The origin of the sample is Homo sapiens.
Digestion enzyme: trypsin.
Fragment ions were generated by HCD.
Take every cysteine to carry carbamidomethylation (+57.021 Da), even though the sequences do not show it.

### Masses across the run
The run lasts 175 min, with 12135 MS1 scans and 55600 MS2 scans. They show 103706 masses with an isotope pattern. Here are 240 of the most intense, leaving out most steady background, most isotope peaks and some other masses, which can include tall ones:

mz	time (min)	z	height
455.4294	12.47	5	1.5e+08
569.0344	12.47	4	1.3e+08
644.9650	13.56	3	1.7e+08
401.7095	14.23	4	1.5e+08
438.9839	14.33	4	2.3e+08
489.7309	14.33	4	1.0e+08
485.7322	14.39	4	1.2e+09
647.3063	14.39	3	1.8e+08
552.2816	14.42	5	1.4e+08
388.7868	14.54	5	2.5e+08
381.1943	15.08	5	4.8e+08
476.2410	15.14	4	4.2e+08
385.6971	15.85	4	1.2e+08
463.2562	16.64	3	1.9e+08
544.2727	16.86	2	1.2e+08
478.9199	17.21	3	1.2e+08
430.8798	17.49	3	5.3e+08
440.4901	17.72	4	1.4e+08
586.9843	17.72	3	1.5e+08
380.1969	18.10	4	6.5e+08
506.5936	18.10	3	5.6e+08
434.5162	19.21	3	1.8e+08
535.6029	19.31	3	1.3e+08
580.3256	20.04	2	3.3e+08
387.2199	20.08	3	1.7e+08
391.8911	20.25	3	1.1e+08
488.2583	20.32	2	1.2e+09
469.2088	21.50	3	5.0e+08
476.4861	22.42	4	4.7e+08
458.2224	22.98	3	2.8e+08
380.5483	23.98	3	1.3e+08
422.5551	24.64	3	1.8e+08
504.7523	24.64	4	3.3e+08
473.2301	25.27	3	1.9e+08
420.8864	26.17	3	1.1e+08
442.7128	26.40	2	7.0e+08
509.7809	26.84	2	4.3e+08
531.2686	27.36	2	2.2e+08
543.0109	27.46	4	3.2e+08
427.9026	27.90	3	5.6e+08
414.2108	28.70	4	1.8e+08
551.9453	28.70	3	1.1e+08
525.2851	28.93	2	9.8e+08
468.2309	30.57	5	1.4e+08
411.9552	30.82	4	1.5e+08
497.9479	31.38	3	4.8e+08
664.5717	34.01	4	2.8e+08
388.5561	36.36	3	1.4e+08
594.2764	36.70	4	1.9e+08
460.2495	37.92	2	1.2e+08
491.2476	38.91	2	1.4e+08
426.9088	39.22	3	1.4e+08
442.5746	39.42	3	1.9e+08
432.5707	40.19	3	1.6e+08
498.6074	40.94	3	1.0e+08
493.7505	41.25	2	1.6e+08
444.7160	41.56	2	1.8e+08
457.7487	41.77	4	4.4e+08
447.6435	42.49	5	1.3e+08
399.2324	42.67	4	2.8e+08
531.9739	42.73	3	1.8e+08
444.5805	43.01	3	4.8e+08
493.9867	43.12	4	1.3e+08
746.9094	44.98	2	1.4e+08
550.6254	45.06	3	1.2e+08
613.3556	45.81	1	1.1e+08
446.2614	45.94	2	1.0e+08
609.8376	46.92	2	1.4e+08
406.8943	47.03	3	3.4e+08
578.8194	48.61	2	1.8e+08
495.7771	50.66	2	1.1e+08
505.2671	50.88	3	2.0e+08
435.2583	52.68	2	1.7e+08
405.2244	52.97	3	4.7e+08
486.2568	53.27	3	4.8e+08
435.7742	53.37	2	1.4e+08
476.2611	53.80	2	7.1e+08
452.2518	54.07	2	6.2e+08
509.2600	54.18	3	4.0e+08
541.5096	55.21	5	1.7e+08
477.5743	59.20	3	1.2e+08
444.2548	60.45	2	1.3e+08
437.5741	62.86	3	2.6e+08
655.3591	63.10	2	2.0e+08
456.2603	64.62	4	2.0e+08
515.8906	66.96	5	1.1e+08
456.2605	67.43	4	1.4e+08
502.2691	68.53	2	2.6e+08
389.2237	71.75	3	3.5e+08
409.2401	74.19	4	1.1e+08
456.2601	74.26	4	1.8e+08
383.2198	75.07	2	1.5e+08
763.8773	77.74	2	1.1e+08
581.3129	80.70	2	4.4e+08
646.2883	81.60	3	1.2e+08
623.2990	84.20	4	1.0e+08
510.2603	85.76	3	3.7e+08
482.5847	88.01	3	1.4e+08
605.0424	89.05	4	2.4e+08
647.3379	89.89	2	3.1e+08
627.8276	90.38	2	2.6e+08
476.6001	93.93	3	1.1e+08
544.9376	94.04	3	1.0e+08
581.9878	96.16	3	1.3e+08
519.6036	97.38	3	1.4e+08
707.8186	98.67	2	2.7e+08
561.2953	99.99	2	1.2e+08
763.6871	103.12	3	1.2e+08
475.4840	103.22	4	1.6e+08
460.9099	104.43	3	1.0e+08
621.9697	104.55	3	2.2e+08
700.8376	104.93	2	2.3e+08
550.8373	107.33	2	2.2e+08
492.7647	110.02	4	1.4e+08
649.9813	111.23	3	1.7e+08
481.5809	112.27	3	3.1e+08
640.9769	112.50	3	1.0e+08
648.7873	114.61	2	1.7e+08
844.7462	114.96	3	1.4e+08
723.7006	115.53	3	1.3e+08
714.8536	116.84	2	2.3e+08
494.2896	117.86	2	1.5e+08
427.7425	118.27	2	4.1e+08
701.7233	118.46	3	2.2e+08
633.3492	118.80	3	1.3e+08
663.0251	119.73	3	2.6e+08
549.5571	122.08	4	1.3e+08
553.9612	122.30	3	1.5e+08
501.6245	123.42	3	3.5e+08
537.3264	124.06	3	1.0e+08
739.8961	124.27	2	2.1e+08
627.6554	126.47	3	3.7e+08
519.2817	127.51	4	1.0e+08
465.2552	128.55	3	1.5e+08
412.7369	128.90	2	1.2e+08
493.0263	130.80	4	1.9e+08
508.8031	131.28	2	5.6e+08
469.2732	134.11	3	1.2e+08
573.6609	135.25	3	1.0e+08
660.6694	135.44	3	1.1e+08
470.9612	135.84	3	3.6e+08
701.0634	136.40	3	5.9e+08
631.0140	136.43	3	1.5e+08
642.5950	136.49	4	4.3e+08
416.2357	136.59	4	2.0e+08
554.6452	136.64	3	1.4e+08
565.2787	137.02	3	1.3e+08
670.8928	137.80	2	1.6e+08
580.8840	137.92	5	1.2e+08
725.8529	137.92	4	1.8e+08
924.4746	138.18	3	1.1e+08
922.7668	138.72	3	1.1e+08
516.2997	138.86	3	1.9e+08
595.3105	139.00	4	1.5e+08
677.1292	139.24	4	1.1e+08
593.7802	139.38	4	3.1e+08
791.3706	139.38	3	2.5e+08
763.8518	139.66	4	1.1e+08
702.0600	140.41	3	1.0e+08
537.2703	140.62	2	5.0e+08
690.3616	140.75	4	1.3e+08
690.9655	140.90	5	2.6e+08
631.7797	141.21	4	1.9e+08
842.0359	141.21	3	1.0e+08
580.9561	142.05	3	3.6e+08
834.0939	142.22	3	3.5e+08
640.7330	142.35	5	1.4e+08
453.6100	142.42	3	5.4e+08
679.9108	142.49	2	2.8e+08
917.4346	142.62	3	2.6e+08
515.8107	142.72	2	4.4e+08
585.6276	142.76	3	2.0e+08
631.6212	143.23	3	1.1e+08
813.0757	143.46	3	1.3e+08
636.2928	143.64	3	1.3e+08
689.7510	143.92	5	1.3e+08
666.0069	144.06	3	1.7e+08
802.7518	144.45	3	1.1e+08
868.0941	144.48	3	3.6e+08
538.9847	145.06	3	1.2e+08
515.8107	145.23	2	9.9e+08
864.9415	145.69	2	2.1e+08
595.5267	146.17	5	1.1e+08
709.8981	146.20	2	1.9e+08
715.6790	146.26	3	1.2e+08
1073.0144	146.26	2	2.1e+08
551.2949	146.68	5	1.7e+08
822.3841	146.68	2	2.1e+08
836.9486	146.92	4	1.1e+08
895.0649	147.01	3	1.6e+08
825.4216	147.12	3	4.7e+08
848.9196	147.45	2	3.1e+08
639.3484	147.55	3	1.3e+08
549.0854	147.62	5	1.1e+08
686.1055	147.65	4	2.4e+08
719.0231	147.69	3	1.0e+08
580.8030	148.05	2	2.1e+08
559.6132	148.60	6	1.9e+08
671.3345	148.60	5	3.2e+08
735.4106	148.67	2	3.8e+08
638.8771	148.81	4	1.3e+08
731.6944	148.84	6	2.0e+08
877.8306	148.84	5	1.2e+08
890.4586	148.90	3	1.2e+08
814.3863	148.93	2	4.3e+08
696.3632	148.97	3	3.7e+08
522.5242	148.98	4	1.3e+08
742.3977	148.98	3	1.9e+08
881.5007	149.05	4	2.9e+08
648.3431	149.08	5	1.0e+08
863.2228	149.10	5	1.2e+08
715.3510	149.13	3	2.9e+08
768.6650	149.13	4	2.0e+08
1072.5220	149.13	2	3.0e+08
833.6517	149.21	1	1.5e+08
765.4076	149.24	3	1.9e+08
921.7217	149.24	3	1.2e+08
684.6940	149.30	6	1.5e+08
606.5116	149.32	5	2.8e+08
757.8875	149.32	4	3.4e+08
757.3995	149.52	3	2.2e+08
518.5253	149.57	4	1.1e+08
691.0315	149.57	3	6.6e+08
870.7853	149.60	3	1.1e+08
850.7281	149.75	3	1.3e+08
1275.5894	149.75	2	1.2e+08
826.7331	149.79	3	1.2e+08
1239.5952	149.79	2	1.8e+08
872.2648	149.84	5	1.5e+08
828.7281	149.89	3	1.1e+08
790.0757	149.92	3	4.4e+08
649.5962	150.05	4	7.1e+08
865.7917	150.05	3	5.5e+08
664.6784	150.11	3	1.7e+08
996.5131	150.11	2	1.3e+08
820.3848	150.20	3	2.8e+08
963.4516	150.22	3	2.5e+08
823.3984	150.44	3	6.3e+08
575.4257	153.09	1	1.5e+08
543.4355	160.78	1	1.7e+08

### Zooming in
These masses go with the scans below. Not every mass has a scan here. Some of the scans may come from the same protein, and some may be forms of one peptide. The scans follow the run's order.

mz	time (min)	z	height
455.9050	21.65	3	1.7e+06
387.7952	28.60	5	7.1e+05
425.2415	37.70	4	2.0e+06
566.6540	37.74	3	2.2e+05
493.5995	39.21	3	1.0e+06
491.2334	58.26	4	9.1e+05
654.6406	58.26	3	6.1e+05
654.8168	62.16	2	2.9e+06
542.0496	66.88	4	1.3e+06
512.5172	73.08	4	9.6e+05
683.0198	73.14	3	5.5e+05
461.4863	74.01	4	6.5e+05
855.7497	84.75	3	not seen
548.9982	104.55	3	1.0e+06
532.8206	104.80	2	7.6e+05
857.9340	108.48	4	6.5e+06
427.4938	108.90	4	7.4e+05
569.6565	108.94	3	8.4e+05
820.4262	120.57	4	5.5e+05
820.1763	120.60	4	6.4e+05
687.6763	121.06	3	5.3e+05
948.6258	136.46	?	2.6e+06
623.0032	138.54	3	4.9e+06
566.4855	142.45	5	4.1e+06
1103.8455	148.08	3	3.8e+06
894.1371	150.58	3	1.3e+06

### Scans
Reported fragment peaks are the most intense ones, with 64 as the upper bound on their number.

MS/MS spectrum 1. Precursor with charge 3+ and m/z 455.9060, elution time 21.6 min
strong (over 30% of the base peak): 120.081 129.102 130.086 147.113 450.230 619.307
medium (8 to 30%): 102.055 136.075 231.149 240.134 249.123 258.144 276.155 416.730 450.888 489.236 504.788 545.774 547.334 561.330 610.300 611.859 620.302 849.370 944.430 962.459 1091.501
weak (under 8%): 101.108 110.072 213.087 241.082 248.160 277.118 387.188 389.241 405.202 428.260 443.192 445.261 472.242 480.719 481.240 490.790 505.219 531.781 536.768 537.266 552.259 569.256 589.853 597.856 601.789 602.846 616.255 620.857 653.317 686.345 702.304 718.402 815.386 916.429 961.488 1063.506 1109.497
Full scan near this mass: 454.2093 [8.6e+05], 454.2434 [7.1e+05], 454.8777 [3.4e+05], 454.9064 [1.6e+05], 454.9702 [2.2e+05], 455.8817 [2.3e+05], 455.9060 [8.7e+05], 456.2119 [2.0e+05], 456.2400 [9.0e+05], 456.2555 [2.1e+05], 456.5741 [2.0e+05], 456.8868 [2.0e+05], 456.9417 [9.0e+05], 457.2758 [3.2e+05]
Assigned peaks:
a1	101.108
E immonium	102.055
F immonium	120.081
y1-H2O	129.102
y1-NH3	130.086
y1	147.113
int FE-CO	249.123
y2-H2O	258.144
y2	276.155
int FE	277.118
y3	389.241
y7 2+	416.730
p-NH3 3+	450.230
y8-H2O 2+	472.242
b8-NH3 2+	480.719
b8 2+	489.236
b9-H2O 2+	536.768
b9-NH3 2+	537.266
b9 2+	545.774
b10-NH3 2+	601.789
b10 2+	610.300
y10 2+	619.307
y8	961.488
Assignment: KFEESRAELEK (0.99)

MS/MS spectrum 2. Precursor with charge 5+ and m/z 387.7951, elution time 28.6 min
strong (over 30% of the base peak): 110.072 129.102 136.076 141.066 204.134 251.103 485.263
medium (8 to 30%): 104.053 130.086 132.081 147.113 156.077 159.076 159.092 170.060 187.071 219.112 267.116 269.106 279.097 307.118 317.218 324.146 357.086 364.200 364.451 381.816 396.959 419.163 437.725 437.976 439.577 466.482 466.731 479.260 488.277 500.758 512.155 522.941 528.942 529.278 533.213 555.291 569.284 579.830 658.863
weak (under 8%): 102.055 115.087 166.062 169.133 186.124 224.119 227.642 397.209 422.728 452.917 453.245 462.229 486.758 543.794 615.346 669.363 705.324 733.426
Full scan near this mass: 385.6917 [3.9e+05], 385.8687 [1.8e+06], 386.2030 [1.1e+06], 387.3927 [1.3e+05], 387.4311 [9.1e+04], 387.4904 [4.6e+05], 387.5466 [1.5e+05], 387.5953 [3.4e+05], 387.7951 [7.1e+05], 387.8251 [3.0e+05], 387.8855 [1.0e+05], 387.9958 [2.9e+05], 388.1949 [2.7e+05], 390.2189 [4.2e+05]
Assigned peaks:
M immonium	104.053
H immonium	110.072
y1-H2O	129.102
y1-NH3	130.086
Y immonium	136.076
y1	147.113
a2	159.076
y2-H2O	186.124
b2	187.071
y2	204.134
y4 2+	227.642
y3	317.218
y13 3+	439.577
y14 3+	485.263
y15 3+	528.942
y15 3+ M+1	529.278
y11 2+	579.830
y12 2+	615.346
y13 2+	658.863
y7	669.363
Assignment: ADYMHSAHRPVTGGHLGK isolated at M+1 (0.99)

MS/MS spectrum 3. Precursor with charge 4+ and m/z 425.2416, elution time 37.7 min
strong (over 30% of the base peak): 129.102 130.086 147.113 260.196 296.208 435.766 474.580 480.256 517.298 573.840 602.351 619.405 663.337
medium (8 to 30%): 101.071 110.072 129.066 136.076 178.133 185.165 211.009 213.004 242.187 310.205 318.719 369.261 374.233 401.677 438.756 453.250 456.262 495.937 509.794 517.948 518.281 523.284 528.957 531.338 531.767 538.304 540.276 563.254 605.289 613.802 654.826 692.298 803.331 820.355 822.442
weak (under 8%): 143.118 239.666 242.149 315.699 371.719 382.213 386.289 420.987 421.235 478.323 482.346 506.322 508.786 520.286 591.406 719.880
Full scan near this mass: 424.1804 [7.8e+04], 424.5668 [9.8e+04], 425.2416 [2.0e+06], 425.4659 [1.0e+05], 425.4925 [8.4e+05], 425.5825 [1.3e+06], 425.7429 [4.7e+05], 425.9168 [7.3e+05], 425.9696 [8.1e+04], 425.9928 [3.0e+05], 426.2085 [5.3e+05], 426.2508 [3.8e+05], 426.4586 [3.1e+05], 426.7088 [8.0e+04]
Assigned peaks:
Q immonium	101.071
H immonium	110.072
y1-H2O	129.102
y1-NH3	130.086
Y immonium	136.076
y1	147.113
a2	185.165
y2-H2O	242.187
y2	260.196
b5 2+	310.205
b3	369.261
b6 2+	374.233
p-NH3 4+	420.987
p-NH3 4+ M+1	421.235
b7 2+	438.756
b11 3+	480.256
b4	482.346
y11 3+	495.937
int VRLH	506.322
b12 3+	517.948
b12 3+ M+1	518.281
b8 2+	520.286
y12 3+	528.957
y8-NH3 2+	531.767
y8 2+	540.276
int YQRD	563.254
a5	591.406
b5	619.405
b11 2+	719.880
y6	822.442
Assignment: LVRLHQEYQRDLK (0.99)

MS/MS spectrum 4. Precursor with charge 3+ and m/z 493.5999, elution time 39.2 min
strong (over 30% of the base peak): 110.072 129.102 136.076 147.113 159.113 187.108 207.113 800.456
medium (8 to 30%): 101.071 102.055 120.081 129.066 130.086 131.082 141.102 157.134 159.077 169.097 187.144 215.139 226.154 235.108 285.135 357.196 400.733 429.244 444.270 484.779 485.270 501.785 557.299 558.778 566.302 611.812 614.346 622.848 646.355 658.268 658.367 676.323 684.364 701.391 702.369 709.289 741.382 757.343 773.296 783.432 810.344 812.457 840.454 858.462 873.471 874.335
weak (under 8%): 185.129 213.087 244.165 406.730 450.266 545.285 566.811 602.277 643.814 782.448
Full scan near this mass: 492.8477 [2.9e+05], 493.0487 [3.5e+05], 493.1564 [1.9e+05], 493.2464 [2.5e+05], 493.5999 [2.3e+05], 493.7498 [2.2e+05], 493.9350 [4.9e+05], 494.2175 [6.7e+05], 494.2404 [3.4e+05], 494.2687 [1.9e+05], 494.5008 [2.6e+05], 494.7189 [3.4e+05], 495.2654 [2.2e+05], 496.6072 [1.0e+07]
Assigned peaks:
Q immonium	101.071
E immonium	102.055
y1-H2O	129.102
y1-NH3	130.086
Y immonium	136.076
y1	147.113
a2	207.113
b2	235.108
y7 2+	444.270
int LKDQ	485.270
y8 2+	501.785
y9-H2O 2+	557.299
y9 2+	566.302
y10 2+	622.848
y5	646.355
y11 2+	658.367
Assignment: YAIEDLKDQKQK (0.99)

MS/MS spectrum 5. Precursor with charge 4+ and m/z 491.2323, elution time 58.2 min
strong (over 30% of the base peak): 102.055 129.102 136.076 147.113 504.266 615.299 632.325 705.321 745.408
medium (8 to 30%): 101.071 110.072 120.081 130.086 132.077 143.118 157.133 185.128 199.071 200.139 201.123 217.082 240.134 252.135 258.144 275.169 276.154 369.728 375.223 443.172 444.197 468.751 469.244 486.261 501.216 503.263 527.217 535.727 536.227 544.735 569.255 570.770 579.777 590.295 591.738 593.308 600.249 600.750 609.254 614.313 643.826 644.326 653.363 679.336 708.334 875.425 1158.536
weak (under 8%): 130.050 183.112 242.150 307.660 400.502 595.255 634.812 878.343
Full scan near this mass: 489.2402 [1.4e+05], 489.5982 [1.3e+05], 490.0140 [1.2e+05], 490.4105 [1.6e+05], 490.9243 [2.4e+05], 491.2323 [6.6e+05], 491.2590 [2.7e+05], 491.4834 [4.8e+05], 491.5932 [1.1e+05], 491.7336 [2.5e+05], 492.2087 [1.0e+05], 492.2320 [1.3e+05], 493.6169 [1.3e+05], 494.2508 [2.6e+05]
Assigned peaks:
Q immonium	101.071
E immonium	102.055
H immonium	110.072
y1-H2O	129.102
y1-NH3	130.086
Y immonium	136.076
y1	147.113
int SE-H2O	199.071
int SE	217.082
int LQ	242.150
y2-H2O	258.144
y2	276.154
y5-H2O 2+	307.660
y3	375.223
b7 2+	444.197
b8 2+	501.216
y4	504.266
b9-H2O 2+	535.727
b9-H2O 2+ M+1	536.227
b9 2+	544.735
b10-H2O 2+	600.249
b10-H2O 2+ M+1	600.750
b10 2+	609.254
y5-H2O	614.313
y5-NH3	615.299
y5	632.325
y6	745.408
Assignment: VKDHEDYNSELQEVEK (0.99)
Probably mixed in: LAKPGEGLDSPMGAK (3+, m/z 490.93): b2 185.128, y3 275.169, y5 503.263, y6 590.295, b7 653.363, y7 705.321, y9 875.425, y12 1158.536

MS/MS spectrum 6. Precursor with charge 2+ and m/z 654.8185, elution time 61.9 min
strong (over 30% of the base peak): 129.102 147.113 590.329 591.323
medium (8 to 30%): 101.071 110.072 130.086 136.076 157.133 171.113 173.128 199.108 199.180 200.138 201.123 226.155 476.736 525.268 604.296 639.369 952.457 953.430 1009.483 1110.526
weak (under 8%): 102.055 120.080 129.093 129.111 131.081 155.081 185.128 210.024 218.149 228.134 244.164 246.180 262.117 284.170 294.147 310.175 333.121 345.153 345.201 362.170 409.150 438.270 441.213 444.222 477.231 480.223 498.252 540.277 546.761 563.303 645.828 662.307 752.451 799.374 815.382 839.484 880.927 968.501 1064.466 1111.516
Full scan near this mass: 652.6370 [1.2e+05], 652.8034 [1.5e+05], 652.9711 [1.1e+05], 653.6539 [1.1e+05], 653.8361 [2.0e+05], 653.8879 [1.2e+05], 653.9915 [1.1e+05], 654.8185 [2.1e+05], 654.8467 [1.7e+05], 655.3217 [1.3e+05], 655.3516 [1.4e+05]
Assigned peaks:
E immonium	102.055
y1-H2O	129.102
y1-NH3	130.086
Y immonium	136.076
y1	147.113
a2	171.113
b2	199.108
y2	310.175
y8 2+	476.736
y4	498.252
y10-H2O 2+	546.761
y11 2+	604.296
y8	952.457
y9	1009.483
y10	1110.526
Assignment: TPTGPELDTSYK (0.99)

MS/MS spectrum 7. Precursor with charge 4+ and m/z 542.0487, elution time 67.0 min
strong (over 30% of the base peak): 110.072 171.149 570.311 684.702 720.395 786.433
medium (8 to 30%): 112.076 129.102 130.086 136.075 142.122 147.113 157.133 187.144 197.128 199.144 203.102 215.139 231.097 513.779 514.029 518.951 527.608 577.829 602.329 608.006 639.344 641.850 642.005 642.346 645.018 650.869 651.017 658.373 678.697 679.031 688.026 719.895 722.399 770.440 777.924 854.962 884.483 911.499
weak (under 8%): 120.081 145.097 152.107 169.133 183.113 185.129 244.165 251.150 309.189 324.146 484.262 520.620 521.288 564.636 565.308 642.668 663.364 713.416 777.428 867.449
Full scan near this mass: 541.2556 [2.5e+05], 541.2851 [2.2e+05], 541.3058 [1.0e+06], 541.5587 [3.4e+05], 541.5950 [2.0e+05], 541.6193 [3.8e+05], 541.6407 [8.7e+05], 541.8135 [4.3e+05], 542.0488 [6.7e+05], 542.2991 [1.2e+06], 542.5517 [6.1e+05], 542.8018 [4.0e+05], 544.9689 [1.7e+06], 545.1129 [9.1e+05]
Assigned peaks:
H immonium	110.072
y1-H2O	129.102
y1-NH3	130.086
y1	147.113
a2	187.144
b2-H2O	197.128
int TE-CO	203.102
b2	215.139
int TE	231.097
int LH	251.150
y5 2+	309.189
y17 4+	513.779
y17 4+ M+1	514.029
y14 3+	570.311
b10-NH3 2+	602.329
y15 3+	608.006
y16 3+	651.017
y11 2+	658.373
y17 3+	684.702
y12 2+	722.399
y13-H2O 2+	777.428
y13-NH3 2+	777.924
y13 2+	786.433
y14 2+	854.962
y15 2+	911.499
Assignment: LTELHQQTIRQAENRLSK (0.99)

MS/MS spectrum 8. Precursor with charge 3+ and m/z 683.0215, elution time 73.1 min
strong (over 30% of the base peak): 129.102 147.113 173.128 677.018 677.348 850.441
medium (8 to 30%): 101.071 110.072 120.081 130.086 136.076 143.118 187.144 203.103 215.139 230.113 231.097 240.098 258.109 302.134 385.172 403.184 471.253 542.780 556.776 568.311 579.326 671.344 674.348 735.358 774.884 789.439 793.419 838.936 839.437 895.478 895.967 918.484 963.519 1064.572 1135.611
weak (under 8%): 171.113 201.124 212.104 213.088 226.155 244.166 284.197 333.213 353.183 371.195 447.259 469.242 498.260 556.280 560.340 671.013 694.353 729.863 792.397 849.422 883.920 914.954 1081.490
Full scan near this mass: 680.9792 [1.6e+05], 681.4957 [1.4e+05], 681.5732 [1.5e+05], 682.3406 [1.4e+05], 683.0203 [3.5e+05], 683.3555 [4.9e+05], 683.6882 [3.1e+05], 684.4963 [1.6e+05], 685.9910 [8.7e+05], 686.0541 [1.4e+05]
Assigned peaks:
a1	101.071
y1-H2O	129.102
y1-NH3	130.086
y1	147.113
int ET-CO	203.103
int ET-H2O	213.088
a2	230.113
int ET	231.097
b2-H2O	240.098
b2	258.109
y3	333.213
b3-H2O	353.183
b3	371.195
y4	447.259
b9-H2O 2+	556.280
b9-NH3 2+	556.776
y5	560.340
p-H2O 3+	677.018
p-NH3 3+	677.348
b12-H2O 2+	735.358
y13 2+	774.884
y7	789.439
b13-NH3 2+	792.397
y14 2+	838.936
y14 2+ M+1	839.437
b14-NH3 2+	849.422
y15 2+	895.478
y8	918.484
Assignment: QELKDREMVETQINSVK (0.99)

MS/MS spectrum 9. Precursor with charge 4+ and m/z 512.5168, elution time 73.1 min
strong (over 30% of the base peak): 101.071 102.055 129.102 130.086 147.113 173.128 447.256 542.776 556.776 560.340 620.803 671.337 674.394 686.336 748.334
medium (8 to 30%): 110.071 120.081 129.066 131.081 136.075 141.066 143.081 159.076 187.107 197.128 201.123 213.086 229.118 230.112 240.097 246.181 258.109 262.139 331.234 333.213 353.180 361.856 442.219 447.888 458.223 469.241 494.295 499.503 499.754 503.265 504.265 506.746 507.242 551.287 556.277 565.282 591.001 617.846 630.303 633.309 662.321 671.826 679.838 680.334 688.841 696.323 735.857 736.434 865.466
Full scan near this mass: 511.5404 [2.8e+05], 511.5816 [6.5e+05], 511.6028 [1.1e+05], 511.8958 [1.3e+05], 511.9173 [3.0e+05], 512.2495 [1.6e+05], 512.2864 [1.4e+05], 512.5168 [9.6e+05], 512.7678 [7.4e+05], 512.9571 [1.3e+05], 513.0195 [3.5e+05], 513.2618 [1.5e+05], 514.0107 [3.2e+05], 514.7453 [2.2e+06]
The same neutral mass as scan 8, at another charge and at about the same time. The peaks in common include that scan's b2, y1, y3, y4 and y5.
Assigned peaks:
a1	101.071
E immonium	102.055
y1-H2O	129.102
y1-NH3	130.086
y1	147.113
int SV	187.107
int VE-CO	201.123
int VE	229.118
a2	230.112
b2-H2O	240.097
y2	246.181
b2	258.109
y3	333.213
b3-H2O	353.180
y4	447.256
int VETQ	458.223
b8-H2O 2+	506.746
b8-NH3 2+	507.242
b9-H2O 2+	556.277
b9-NH3 2+	556.776
y5	560.340
b9 2+	565.282
b10-H2O 2+	620.803
b11 2+	680.334
Assignment: QELKDREMVETQINSVK (0.99)

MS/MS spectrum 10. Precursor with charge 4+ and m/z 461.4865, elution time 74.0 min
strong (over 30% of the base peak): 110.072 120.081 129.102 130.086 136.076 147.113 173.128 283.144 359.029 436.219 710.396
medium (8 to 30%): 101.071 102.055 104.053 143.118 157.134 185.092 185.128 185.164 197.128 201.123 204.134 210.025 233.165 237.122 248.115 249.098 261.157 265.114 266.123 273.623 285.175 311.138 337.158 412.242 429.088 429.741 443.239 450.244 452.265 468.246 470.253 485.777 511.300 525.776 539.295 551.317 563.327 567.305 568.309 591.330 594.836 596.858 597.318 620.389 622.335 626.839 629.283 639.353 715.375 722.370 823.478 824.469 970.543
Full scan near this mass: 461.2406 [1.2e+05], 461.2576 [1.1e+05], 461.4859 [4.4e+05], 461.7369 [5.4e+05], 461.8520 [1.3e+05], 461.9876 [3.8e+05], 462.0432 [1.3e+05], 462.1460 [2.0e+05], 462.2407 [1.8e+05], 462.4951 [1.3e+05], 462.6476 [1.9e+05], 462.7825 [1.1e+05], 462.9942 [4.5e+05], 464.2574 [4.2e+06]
Assigned peaks:
a1	101.071
H immonium	110.072
F immonium	120.081
y1-H2O	129.102
y1-NH3	130.086
Y immonium	136.076
y1	147.113
int LA-CO	157.134
int LA	185.128
b2-H2O	248.115
b2-NH3	249.098
y2	261.157
b2	266.123
int YF-CO	283.144
int YF	311.138
y7 2+	412.242
int LAQH	450.244
y8 2+	485.777
y4	511.300
y9 2+	567.305
y5-NH3	622.335
y5	639.353
y6	710.396
y7	823.478
y8	970.543
Assignment: QHQNTTYFLAQHLNK (0.99)

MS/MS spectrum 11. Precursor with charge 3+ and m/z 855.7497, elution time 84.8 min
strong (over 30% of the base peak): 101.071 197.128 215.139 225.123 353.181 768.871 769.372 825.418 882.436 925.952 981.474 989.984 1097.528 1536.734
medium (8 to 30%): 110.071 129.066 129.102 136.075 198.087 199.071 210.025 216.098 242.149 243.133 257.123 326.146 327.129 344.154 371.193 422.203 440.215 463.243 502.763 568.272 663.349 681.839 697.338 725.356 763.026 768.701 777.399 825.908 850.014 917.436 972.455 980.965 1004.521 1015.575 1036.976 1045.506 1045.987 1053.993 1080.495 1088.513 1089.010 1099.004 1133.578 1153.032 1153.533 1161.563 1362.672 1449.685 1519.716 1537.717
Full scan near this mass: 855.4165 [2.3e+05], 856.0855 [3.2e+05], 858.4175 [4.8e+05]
Assigned peaks:
Q immonium	101.071
y1-H2O	129.102
int QS-H2O	198.087
a2	215.139
int QS	216.098
b2-H2O	225.123
int LQ	242.149
b2	243.133
int QQ	257.123
int QSQ-H2O	326.146
int QSQ	344.154
b3-H2O	353.181
b3	371.193
b4-H2O	440.215
y3	463.243
y8 2+	502.763
b5-H2O	568.272
y5	663.349
y11 2+	681.839
y12 2+	725.356
y13 2+	768.871
y13 2+ M+1	769.372
y6	777.399
y14 2+	825.418
y15 2+	882.436
y16-NH3 2+	917.436
y16 2+	925.952
y17-H2O 2+	980.965
y17-NH3 2+	981.474
y17 2+	989.984
y8	1004.521
y18-NH3 2+	1045.506
y18 2+	1053.993
y19-H2O 2+	1088.513
y19-NH3 2+	1089.010
y19 2+	1097.528
y9	1133.578
y20-NH3 2+	1153.032
y20-NH3 2+ M+1	1153.533
y20 2+	1161.563
y11	1362.672
y12	1449.685
y13-NH3	1519.716
y13	1536.734
Assignment: ELQSQQSNISSTQENLNSLCRK isolated at M+1 (0.99)

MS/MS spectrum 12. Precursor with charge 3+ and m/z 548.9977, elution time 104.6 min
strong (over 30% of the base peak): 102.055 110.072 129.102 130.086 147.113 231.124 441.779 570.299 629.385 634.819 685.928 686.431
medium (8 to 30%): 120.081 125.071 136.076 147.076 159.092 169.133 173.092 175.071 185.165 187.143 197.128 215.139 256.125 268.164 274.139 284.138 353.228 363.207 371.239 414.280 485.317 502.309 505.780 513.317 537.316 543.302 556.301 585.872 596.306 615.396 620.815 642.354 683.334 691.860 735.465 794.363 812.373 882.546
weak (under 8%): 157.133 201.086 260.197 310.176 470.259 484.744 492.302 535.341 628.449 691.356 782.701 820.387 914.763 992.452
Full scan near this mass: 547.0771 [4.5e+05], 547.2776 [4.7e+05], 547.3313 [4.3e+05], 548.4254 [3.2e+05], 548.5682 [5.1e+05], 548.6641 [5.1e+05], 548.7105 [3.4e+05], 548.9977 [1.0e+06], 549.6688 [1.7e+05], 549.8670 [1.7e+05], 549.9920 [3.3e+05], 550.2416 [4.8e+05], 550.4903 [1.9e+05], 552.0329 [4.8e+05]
Assigned peaks:
y1-H2O	129.102
y1-NH3	130.086
a2	147.076
y1	147.113
b2	175.071
b3	274.139
y9 2+	535.341
y10 2+	585.872
y11 2+	629.385
y12 2+	685.928
y12 2+ M+1	686.431
y13 2+	735.465
Assignment: SSVLSTGNQLLRLKK isolated at M+1 (0.90)

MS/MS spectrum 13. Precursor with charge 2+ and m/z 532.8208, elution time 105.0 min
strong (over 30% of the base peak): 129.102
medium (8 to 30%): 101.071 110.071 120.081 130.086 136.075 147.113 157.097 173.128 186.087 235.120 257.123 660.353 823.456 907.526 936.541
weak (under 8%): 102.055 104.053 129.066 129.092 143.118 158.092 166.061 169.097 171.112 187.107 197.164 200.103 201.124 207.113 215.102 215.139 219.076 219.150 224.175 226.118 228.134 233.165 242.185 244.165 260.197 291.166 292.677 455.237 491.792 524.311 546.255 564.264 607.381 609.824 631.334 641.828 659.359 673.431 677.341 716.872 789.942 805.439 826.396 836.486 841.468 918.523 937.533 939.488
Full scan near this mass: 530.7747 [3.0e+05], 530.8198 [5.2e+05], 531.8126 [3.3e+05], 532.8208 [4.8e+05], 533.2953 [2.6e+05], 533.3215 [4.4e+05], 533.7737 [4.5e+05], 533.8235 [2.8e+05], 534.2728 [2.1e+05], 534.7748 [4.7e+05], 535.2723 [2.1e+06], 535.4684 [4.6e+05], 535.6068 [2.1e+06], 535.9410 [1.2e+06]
Assigned peaks:
E immonium	102.055
F immonium	120.081
y1-H2O	129.102
y1-NH3	130.086
y1	147.113
b2-H2O	224.175
b2	242.185
y2	260.197
p-NH3 2+	524.311
y5	607.381
b7	805.439
y7	823.456
b8	918.523
y8	936.541
Assignment: KLSEFSLLK (0.99)

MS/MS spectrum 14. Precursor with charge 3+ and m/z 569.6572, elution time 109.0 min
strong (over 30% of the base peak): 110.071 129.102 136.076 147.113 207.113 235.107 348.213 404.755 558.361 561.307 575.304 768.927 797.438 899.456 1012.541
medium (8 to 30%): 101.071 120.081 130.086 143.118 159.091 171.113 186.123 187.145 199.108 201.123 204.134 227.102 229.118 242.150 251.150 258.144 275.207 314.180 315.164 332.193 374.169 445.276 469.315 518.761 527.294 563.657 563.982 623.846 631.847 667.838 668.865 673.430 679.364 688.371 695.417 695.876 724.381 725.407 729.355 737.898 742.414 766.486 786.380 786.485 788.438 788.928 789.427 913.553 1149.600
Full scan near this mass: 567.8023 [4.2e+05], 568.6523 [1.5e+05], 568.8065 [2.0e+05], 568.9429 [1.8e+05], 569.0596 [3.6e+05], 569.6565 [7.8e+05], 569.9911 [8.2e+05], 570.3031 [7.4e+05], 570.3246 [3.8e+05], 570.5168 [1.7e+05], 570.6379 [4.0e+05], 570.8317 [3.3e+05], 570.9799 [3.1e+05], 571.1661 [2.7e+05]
Assigned peaks:
Q immonium	101.071
H immonium	110.071
y1-H2O	129.102
y1-NH3	130.086
a2	143.118
y1	147.113
b2	171.113
y2-H2O	186.123
int SL	201.123
y2	204.134
int DL	229.118
int LQ	242.150
int LH	251.150
b3	258.144
y3-H2O	314.180
y3-NH3	315.164
y3	332.193
y6 2+	348.213
y7 2+	404.755
y4	445.276
y5	558.361
p-H2O 3+	563.657
p-NH3 3+	563.982
b11 2+	575.304
b12 2+	631.847
y12 2+	668.865
y6	695.417
y13 2+	725.407
y14 2+	768.927
y15-H2O 2+	788.438
y15-NH3 2+	788.928
y15-NH3 2+ M+1	789.427
y15 2+	797.438
b9	899.456
b10	1012.541
b11	1149.600
Assignment: LGSLGRAEDLHLLQGK (0.99)

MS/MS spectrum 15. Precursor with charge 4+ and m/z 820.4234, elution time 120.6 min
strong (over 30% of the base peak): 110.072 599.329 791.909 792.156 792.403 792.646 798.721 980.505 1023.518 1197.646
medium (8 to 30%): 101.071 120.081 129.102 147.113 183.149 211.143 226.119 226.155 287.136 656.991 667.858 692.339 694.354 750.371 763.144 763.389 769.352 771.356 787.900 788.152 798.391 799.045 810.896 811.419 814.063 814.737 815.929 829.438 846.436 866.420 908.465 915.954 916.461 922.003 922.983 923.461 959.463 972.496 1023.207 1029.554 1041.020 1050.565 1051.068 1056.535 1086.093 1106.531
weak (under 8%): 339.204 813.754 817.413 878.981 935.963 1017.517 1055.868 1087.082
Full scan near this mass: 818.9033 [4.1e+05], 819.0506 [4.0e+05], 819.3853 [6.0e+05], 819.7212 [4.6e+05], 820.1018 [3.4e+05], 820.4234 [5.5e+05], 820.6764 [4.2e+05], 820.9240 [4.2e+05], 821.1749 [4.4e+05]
Assigned peaks:
Q immonium	101.071
H immonium	110.072
y1-H2O	129.102
y1	147.113
a2	183.149
b2	211.143
b3	339.204
y11 2+	599.329
y12 2+	667.858
b19 3+	694.354
b21 3+	750.371
y7-H2O	811.419
y22 3+	813.754
p-NH3 4+	815.929
y7	829.438
y25 3+	908.465
y8	916.461
b18 2+	972.496
y27 3+	980.505
y9	1029.554
b19 2+	1041.020
y11	1197.646
Assignment: LPQSEGQVQGERTYSLAVHPALSPQLSEQK isolated at M+1 (0.85)

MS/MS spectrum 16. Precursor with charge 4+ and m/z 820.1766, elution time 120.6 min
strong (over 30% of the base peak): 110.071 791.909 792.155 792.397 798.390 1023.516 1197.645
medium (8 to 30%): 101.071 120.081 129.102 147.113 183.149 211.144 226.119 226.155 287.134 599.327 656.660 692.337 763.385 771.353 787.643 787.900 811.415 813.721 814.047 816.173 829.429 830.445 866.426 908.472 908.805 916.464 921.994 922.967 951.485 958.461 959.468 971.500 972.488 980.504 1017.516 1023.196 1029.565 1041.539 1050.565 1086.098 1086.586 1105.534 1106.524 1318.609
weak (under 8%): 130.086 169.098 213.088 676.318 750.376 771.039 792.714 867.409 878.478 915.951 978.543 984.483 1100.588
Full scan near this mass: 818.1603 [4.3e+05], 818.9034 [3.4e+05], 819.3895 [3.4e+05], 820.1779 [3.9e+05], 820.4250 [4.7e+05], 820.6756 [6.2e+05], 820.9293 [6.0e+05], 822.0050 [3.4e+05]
Assigned peaks:
Q immonium	101.071
H immonium	110.071
y1-H2O	129.102
y1-NH3	130.086
y1	147.113
a2	183.149
b2	211.144
y11 2+	599.327
b21 3+	750.376
y29 4+	791.909
y29 4+ M+1	792.155
y7-H2O	811.415
y7	829.429
y25 3+	908.472
y25 3+ M+1	908.805
y8	916.464
b17 2+	922.967
y26 3+	951.485
b18 2+	972.488
y27 3+	980.504
y28 3+	1023.196
y9	1029.565
y10	1100.588
y11	1197.645
Assignment: LPQSEGQVQGERTYSLAVHPALSPQLSEQK (0.90)

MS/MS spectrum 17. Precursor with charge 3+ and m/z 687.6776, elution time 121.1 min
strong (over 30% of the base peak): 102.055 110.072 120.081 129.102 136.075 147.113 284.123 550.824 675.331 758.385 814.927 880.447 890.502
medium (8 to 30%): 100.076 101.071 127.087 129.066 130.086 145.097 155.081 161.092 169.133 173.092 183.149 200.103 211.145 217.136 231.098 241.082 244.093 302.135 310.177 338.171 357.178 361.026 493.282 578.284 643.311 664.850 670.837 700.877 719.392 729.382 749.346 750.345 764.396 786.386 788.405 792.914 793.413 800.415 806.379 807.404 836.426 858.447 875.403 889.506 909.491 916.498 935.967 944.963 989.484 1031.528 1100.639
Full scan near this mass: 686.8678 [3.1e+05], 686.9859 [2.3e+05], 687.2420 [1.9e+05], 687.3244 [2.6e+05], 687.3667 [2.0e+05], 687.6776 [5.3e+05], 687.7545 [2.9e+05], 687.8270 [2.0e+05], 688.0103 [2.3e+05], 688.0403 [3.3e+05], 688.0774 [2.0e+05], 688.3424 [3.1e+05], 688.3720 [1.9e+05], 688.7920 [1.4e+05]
Assigned peaks:
Q immonium	101.071
E immonium	102.055
y1-H2O	129.102
y1-NH3	130.086
a2	145.097
y1	147.113
b2-H2O	155.081
b2	173.092
b3-H2O	284.123
b3	302.135
y7 2+	338.171
int IDQ	357.178
y6	578.284
y7	675.331
y13 2+	700.877
y14 2+	758.385
y8	788.405
y15 2+	814.927
y16 2+	880.447
y9	916.498
y17-H2O 2+	935.967
y17 2+	944.963
y10	1031.528
Assignment: ATEMIDQLQDKLPGSSAEK (0.99)

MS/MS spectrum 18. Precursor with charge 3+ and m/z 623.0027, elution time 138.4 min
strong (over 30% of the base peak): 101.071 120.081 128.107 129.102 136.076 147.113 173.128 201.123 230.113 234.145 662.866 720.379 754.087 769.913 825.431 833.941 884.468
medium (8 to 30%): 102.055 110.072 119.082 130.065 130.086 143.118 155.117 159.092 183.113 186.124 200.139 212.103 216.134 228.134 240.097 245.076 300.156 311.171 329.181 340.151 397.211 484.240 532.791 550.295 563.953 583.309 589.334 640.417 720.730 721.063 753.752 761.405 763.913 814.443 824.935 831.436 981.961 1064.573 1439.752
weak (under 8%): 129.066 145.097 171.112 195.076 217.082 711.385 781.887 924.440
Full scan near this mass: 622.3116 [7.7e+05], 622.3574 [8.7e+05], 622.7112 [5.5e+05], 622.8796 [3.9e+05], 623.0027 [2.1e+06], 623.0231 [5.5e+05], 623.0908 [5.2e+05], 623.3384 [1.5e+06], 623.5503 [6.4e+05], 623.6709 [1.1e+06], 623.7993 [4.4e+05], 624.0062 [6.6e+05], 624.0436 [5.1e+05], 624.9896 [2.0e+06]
Assigned peaks:
Q immonium	101.071
E immonium	102.055
F immonium	120.081
y1-H2O	129.102
y1-NH3	130.086
Y immonium	136.076
y1	147.113
a2	173.128
b2-H2O	183.113
int QV-CO	200.139
b2	201.123
int TQ-H2O	212.103
y2-H2O	216.134
int QV	228.134
int TQ	230.113
y2	234.145
b3-H2O	311.171
b3	329.181
y3	397.211
y4	484.240
y9 2+	532.791
y5	583.309
y10 2+	589.334
y11 2+	662.866
y12 2+	720.379
y13-NH3 2+	761.405
y13 2+	769.913
y14-H2O 2+	824.935
y14-NH3 2+	825.431
y14 2+	833.941
y15 2+	884.468
y9	1064.573
y12	1439.752
Assignment: VTQVDFLPREVVSYSK (0.99)

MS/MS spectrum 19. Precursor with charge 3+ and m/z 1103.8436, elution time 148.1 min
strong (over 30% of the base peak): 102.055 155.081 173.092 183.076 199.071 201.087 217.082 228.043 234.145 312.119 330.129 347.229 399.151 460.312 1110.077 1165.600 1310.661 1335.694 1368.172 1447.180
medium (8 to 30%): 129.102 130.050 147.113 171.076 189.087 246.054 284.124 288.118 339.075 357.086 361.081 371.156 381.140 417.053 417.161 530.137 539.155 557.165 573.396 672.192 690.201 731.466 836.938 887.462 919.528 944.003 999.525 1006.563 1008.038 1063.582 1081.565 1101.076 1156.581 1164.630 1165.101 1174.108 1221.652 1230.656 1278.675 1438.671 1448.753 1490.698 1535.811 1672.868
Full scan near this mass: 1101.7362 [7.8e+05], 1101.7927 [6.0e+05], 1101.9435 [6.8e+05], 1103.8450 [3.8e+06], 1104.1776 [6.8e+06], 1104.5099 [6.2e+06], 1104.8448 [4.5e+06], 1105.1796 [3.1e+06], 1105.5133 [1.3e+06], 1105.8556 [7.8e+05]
Assigned peaks:
a1	102.055
y1-H2O	129.102
y1	147.113
a2	189.087
b2-H2O	199.071
b2	217.082
y2	234.145
y3	347.229
y4	460.312
b5-H2O	557.165
y5	573.396
b6-H2O	672.192
b6	690.201
y7	731.466
y18 2+	836.938
y19 2+	887.462
y9	919.528
y20 2+	944.003
y21-NH3 2+	999.525
y10	1006.563
y21 2+	1008.038
y11	1063.582
y22 2+	1081.565
y23-H2O 2+	1101.076
y23 2+	1110.077
y12	1164.630
y24-H2O 2+	1165.101
y24-NH3 2+	1165.600
y24 2+	1174.108
y13	1221.652
y25 2+	1230.656
y14	1278.675
y26 2+	1310.661
y15	1335.694
y27 2+	1368.172
y17	1535.811
y18	1672.868
Assignment: ESE[Dehydrated]SCDCLQGFQLTHSLGGGTGSGMGTLLISK (0.40) / ESES[Dehydrated]CDCLQGFQLTHSLGGGTGSGMGTLLISK (0.30) / ESESCD[Dehydrated]CLQGFQLTHSLGGGTGSGMGTLLISK (0.10) / E[Dehydrated]SESCDCLQGFQLTHSLGGGTGSGMGTLLISK (0.05)
Localization is not certain.

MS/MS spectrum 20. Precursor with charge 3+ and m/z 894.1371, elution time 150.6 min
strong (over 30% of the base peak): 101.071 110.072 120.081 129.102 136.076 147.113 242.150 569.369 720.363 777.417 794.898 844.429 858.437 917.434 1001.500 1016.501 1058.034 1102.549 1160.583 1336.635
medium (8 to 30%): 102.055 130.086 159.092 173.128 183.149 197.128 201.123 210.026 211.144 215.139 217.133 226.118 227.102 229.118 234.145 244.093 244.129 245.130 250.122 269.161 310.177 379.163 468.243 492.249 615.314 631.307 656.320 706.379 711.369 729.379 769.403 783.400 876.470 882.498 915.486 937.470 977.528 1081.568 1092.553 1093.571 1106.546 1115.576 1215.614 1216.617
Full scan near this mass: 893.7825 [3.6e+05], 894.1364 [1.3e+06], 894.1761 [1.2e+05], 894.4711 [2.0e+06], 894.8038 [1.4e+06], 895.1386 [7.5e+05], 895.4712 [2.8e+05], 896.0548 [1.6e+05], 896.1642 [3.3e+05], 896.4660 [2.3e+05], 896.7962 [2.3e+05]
Assigned peaks:
Q immonium	101.071
E immonium	102.055
F immonium	120.081
y1-H2O	129.102
y1-NH3	130.086
Y immonium	136.076
y1	147.113
a2	201.123
b2	229.118
y2	234.145
y5	631.307
b6	656.320
b7	769.403
b8	882.498
y8	917.434
y9	1016.501
b10	1081.568
y10	1115.576
Assignment: VEGELQLIQALQNEVVSQASFYSK (0.90)

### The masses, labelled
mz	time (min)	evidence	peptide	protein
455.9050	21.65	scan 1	KFEESRAELEK	SYNE1
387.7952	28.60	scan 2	ADYMHSAHRPVTGGHLGK isolated at M+1	FRMPD3
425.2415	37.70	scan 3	LVRLHQEYQRDLK	SYNE1
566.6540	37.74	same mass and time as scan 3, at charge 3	LVRLHQEYQRDLK	SYNE1
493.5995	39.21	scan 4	YAIEDLKDQKQK	SYNE1
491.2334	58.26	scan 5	VKDHEDYNSELQEVEK	SYNE1
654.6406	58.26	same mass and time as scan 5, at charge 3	VKDHEDYNSELQEVEK	SYNE1
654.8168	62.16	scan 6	TPTGPELDTSYK	SYNE1
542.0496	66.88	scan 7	LTELHQQTIRQAENRLSK	SYNE1
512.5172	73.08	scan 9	QELKDREMVETQINSVK	SYNE1
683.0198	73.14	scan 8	QELKDREMVETQINSVK	SYNE1
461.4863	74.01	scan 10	QHQNTTYFLAQHLNK	FRMPD3
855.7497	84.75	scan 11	ELQSQQSNISSTQENLNSLCRK isolated at M+1	SYNE1
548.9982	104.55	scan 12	SSVLSTGNQLLRLKK isolated at M+1	SYNE1
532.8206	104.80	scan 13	KLSEFSLLK	SYNE1
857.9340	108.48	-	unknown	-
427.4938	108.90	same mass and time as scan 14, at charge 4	LGSLGRAEDLHLLQGK	SYNE1
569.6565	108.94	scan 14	LGSLGRAEDLHLLQGK	SYNE1
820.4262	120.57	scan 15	LPQSEGQVQGERTYSLAVHPALSPQLSEQK isolated at M+1	FRMPD3
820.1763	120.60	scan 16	LPQSEGQVQGERTYSLAVHPALSPQLSEQK	FRMPD3
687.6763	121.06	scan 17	ATEMIDQLQDKLPGSSAEK	SYNE1
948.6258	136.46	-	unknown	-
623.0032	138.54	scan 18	VTQVDFLPREVVSYSK	DYNC1I1
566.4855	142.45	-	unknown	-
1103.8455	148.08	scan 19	ESE[Dehydrated]SCDCLQGFQLTHSLGGGTGSGMGTLLISK (site uncertain)	TUBB2A (or a close relative)
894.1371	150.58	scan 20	VEGELQLIQALQNEVVSQASFYSK	SYNE1

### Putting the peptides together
- Scans 1, 3, 4, 5, 6, 7, 8, 9, 11, 12, 13, 14, 17 and 20: 13 peptides of Nesprin-1 (SYNE1, Q8NF91). These scans cover residues 931-941, 1692-1715, 1830-1845, 2348-2369, 3490-3502, 3921-3936, 4290-4301, 5123-5131, 5223-5241, 5320-5336, 5504-5521, 6857-6871 and 8360-8371 of its 8797 residues.
- Scans 2, 10, 15 and 16: 3 peptides of FERM and PDZ domain-containing protein 3 (FRMPD3, Q5JV73). These scans cover residues 480-497, 791-805 and 860-889 of its 1777 residues.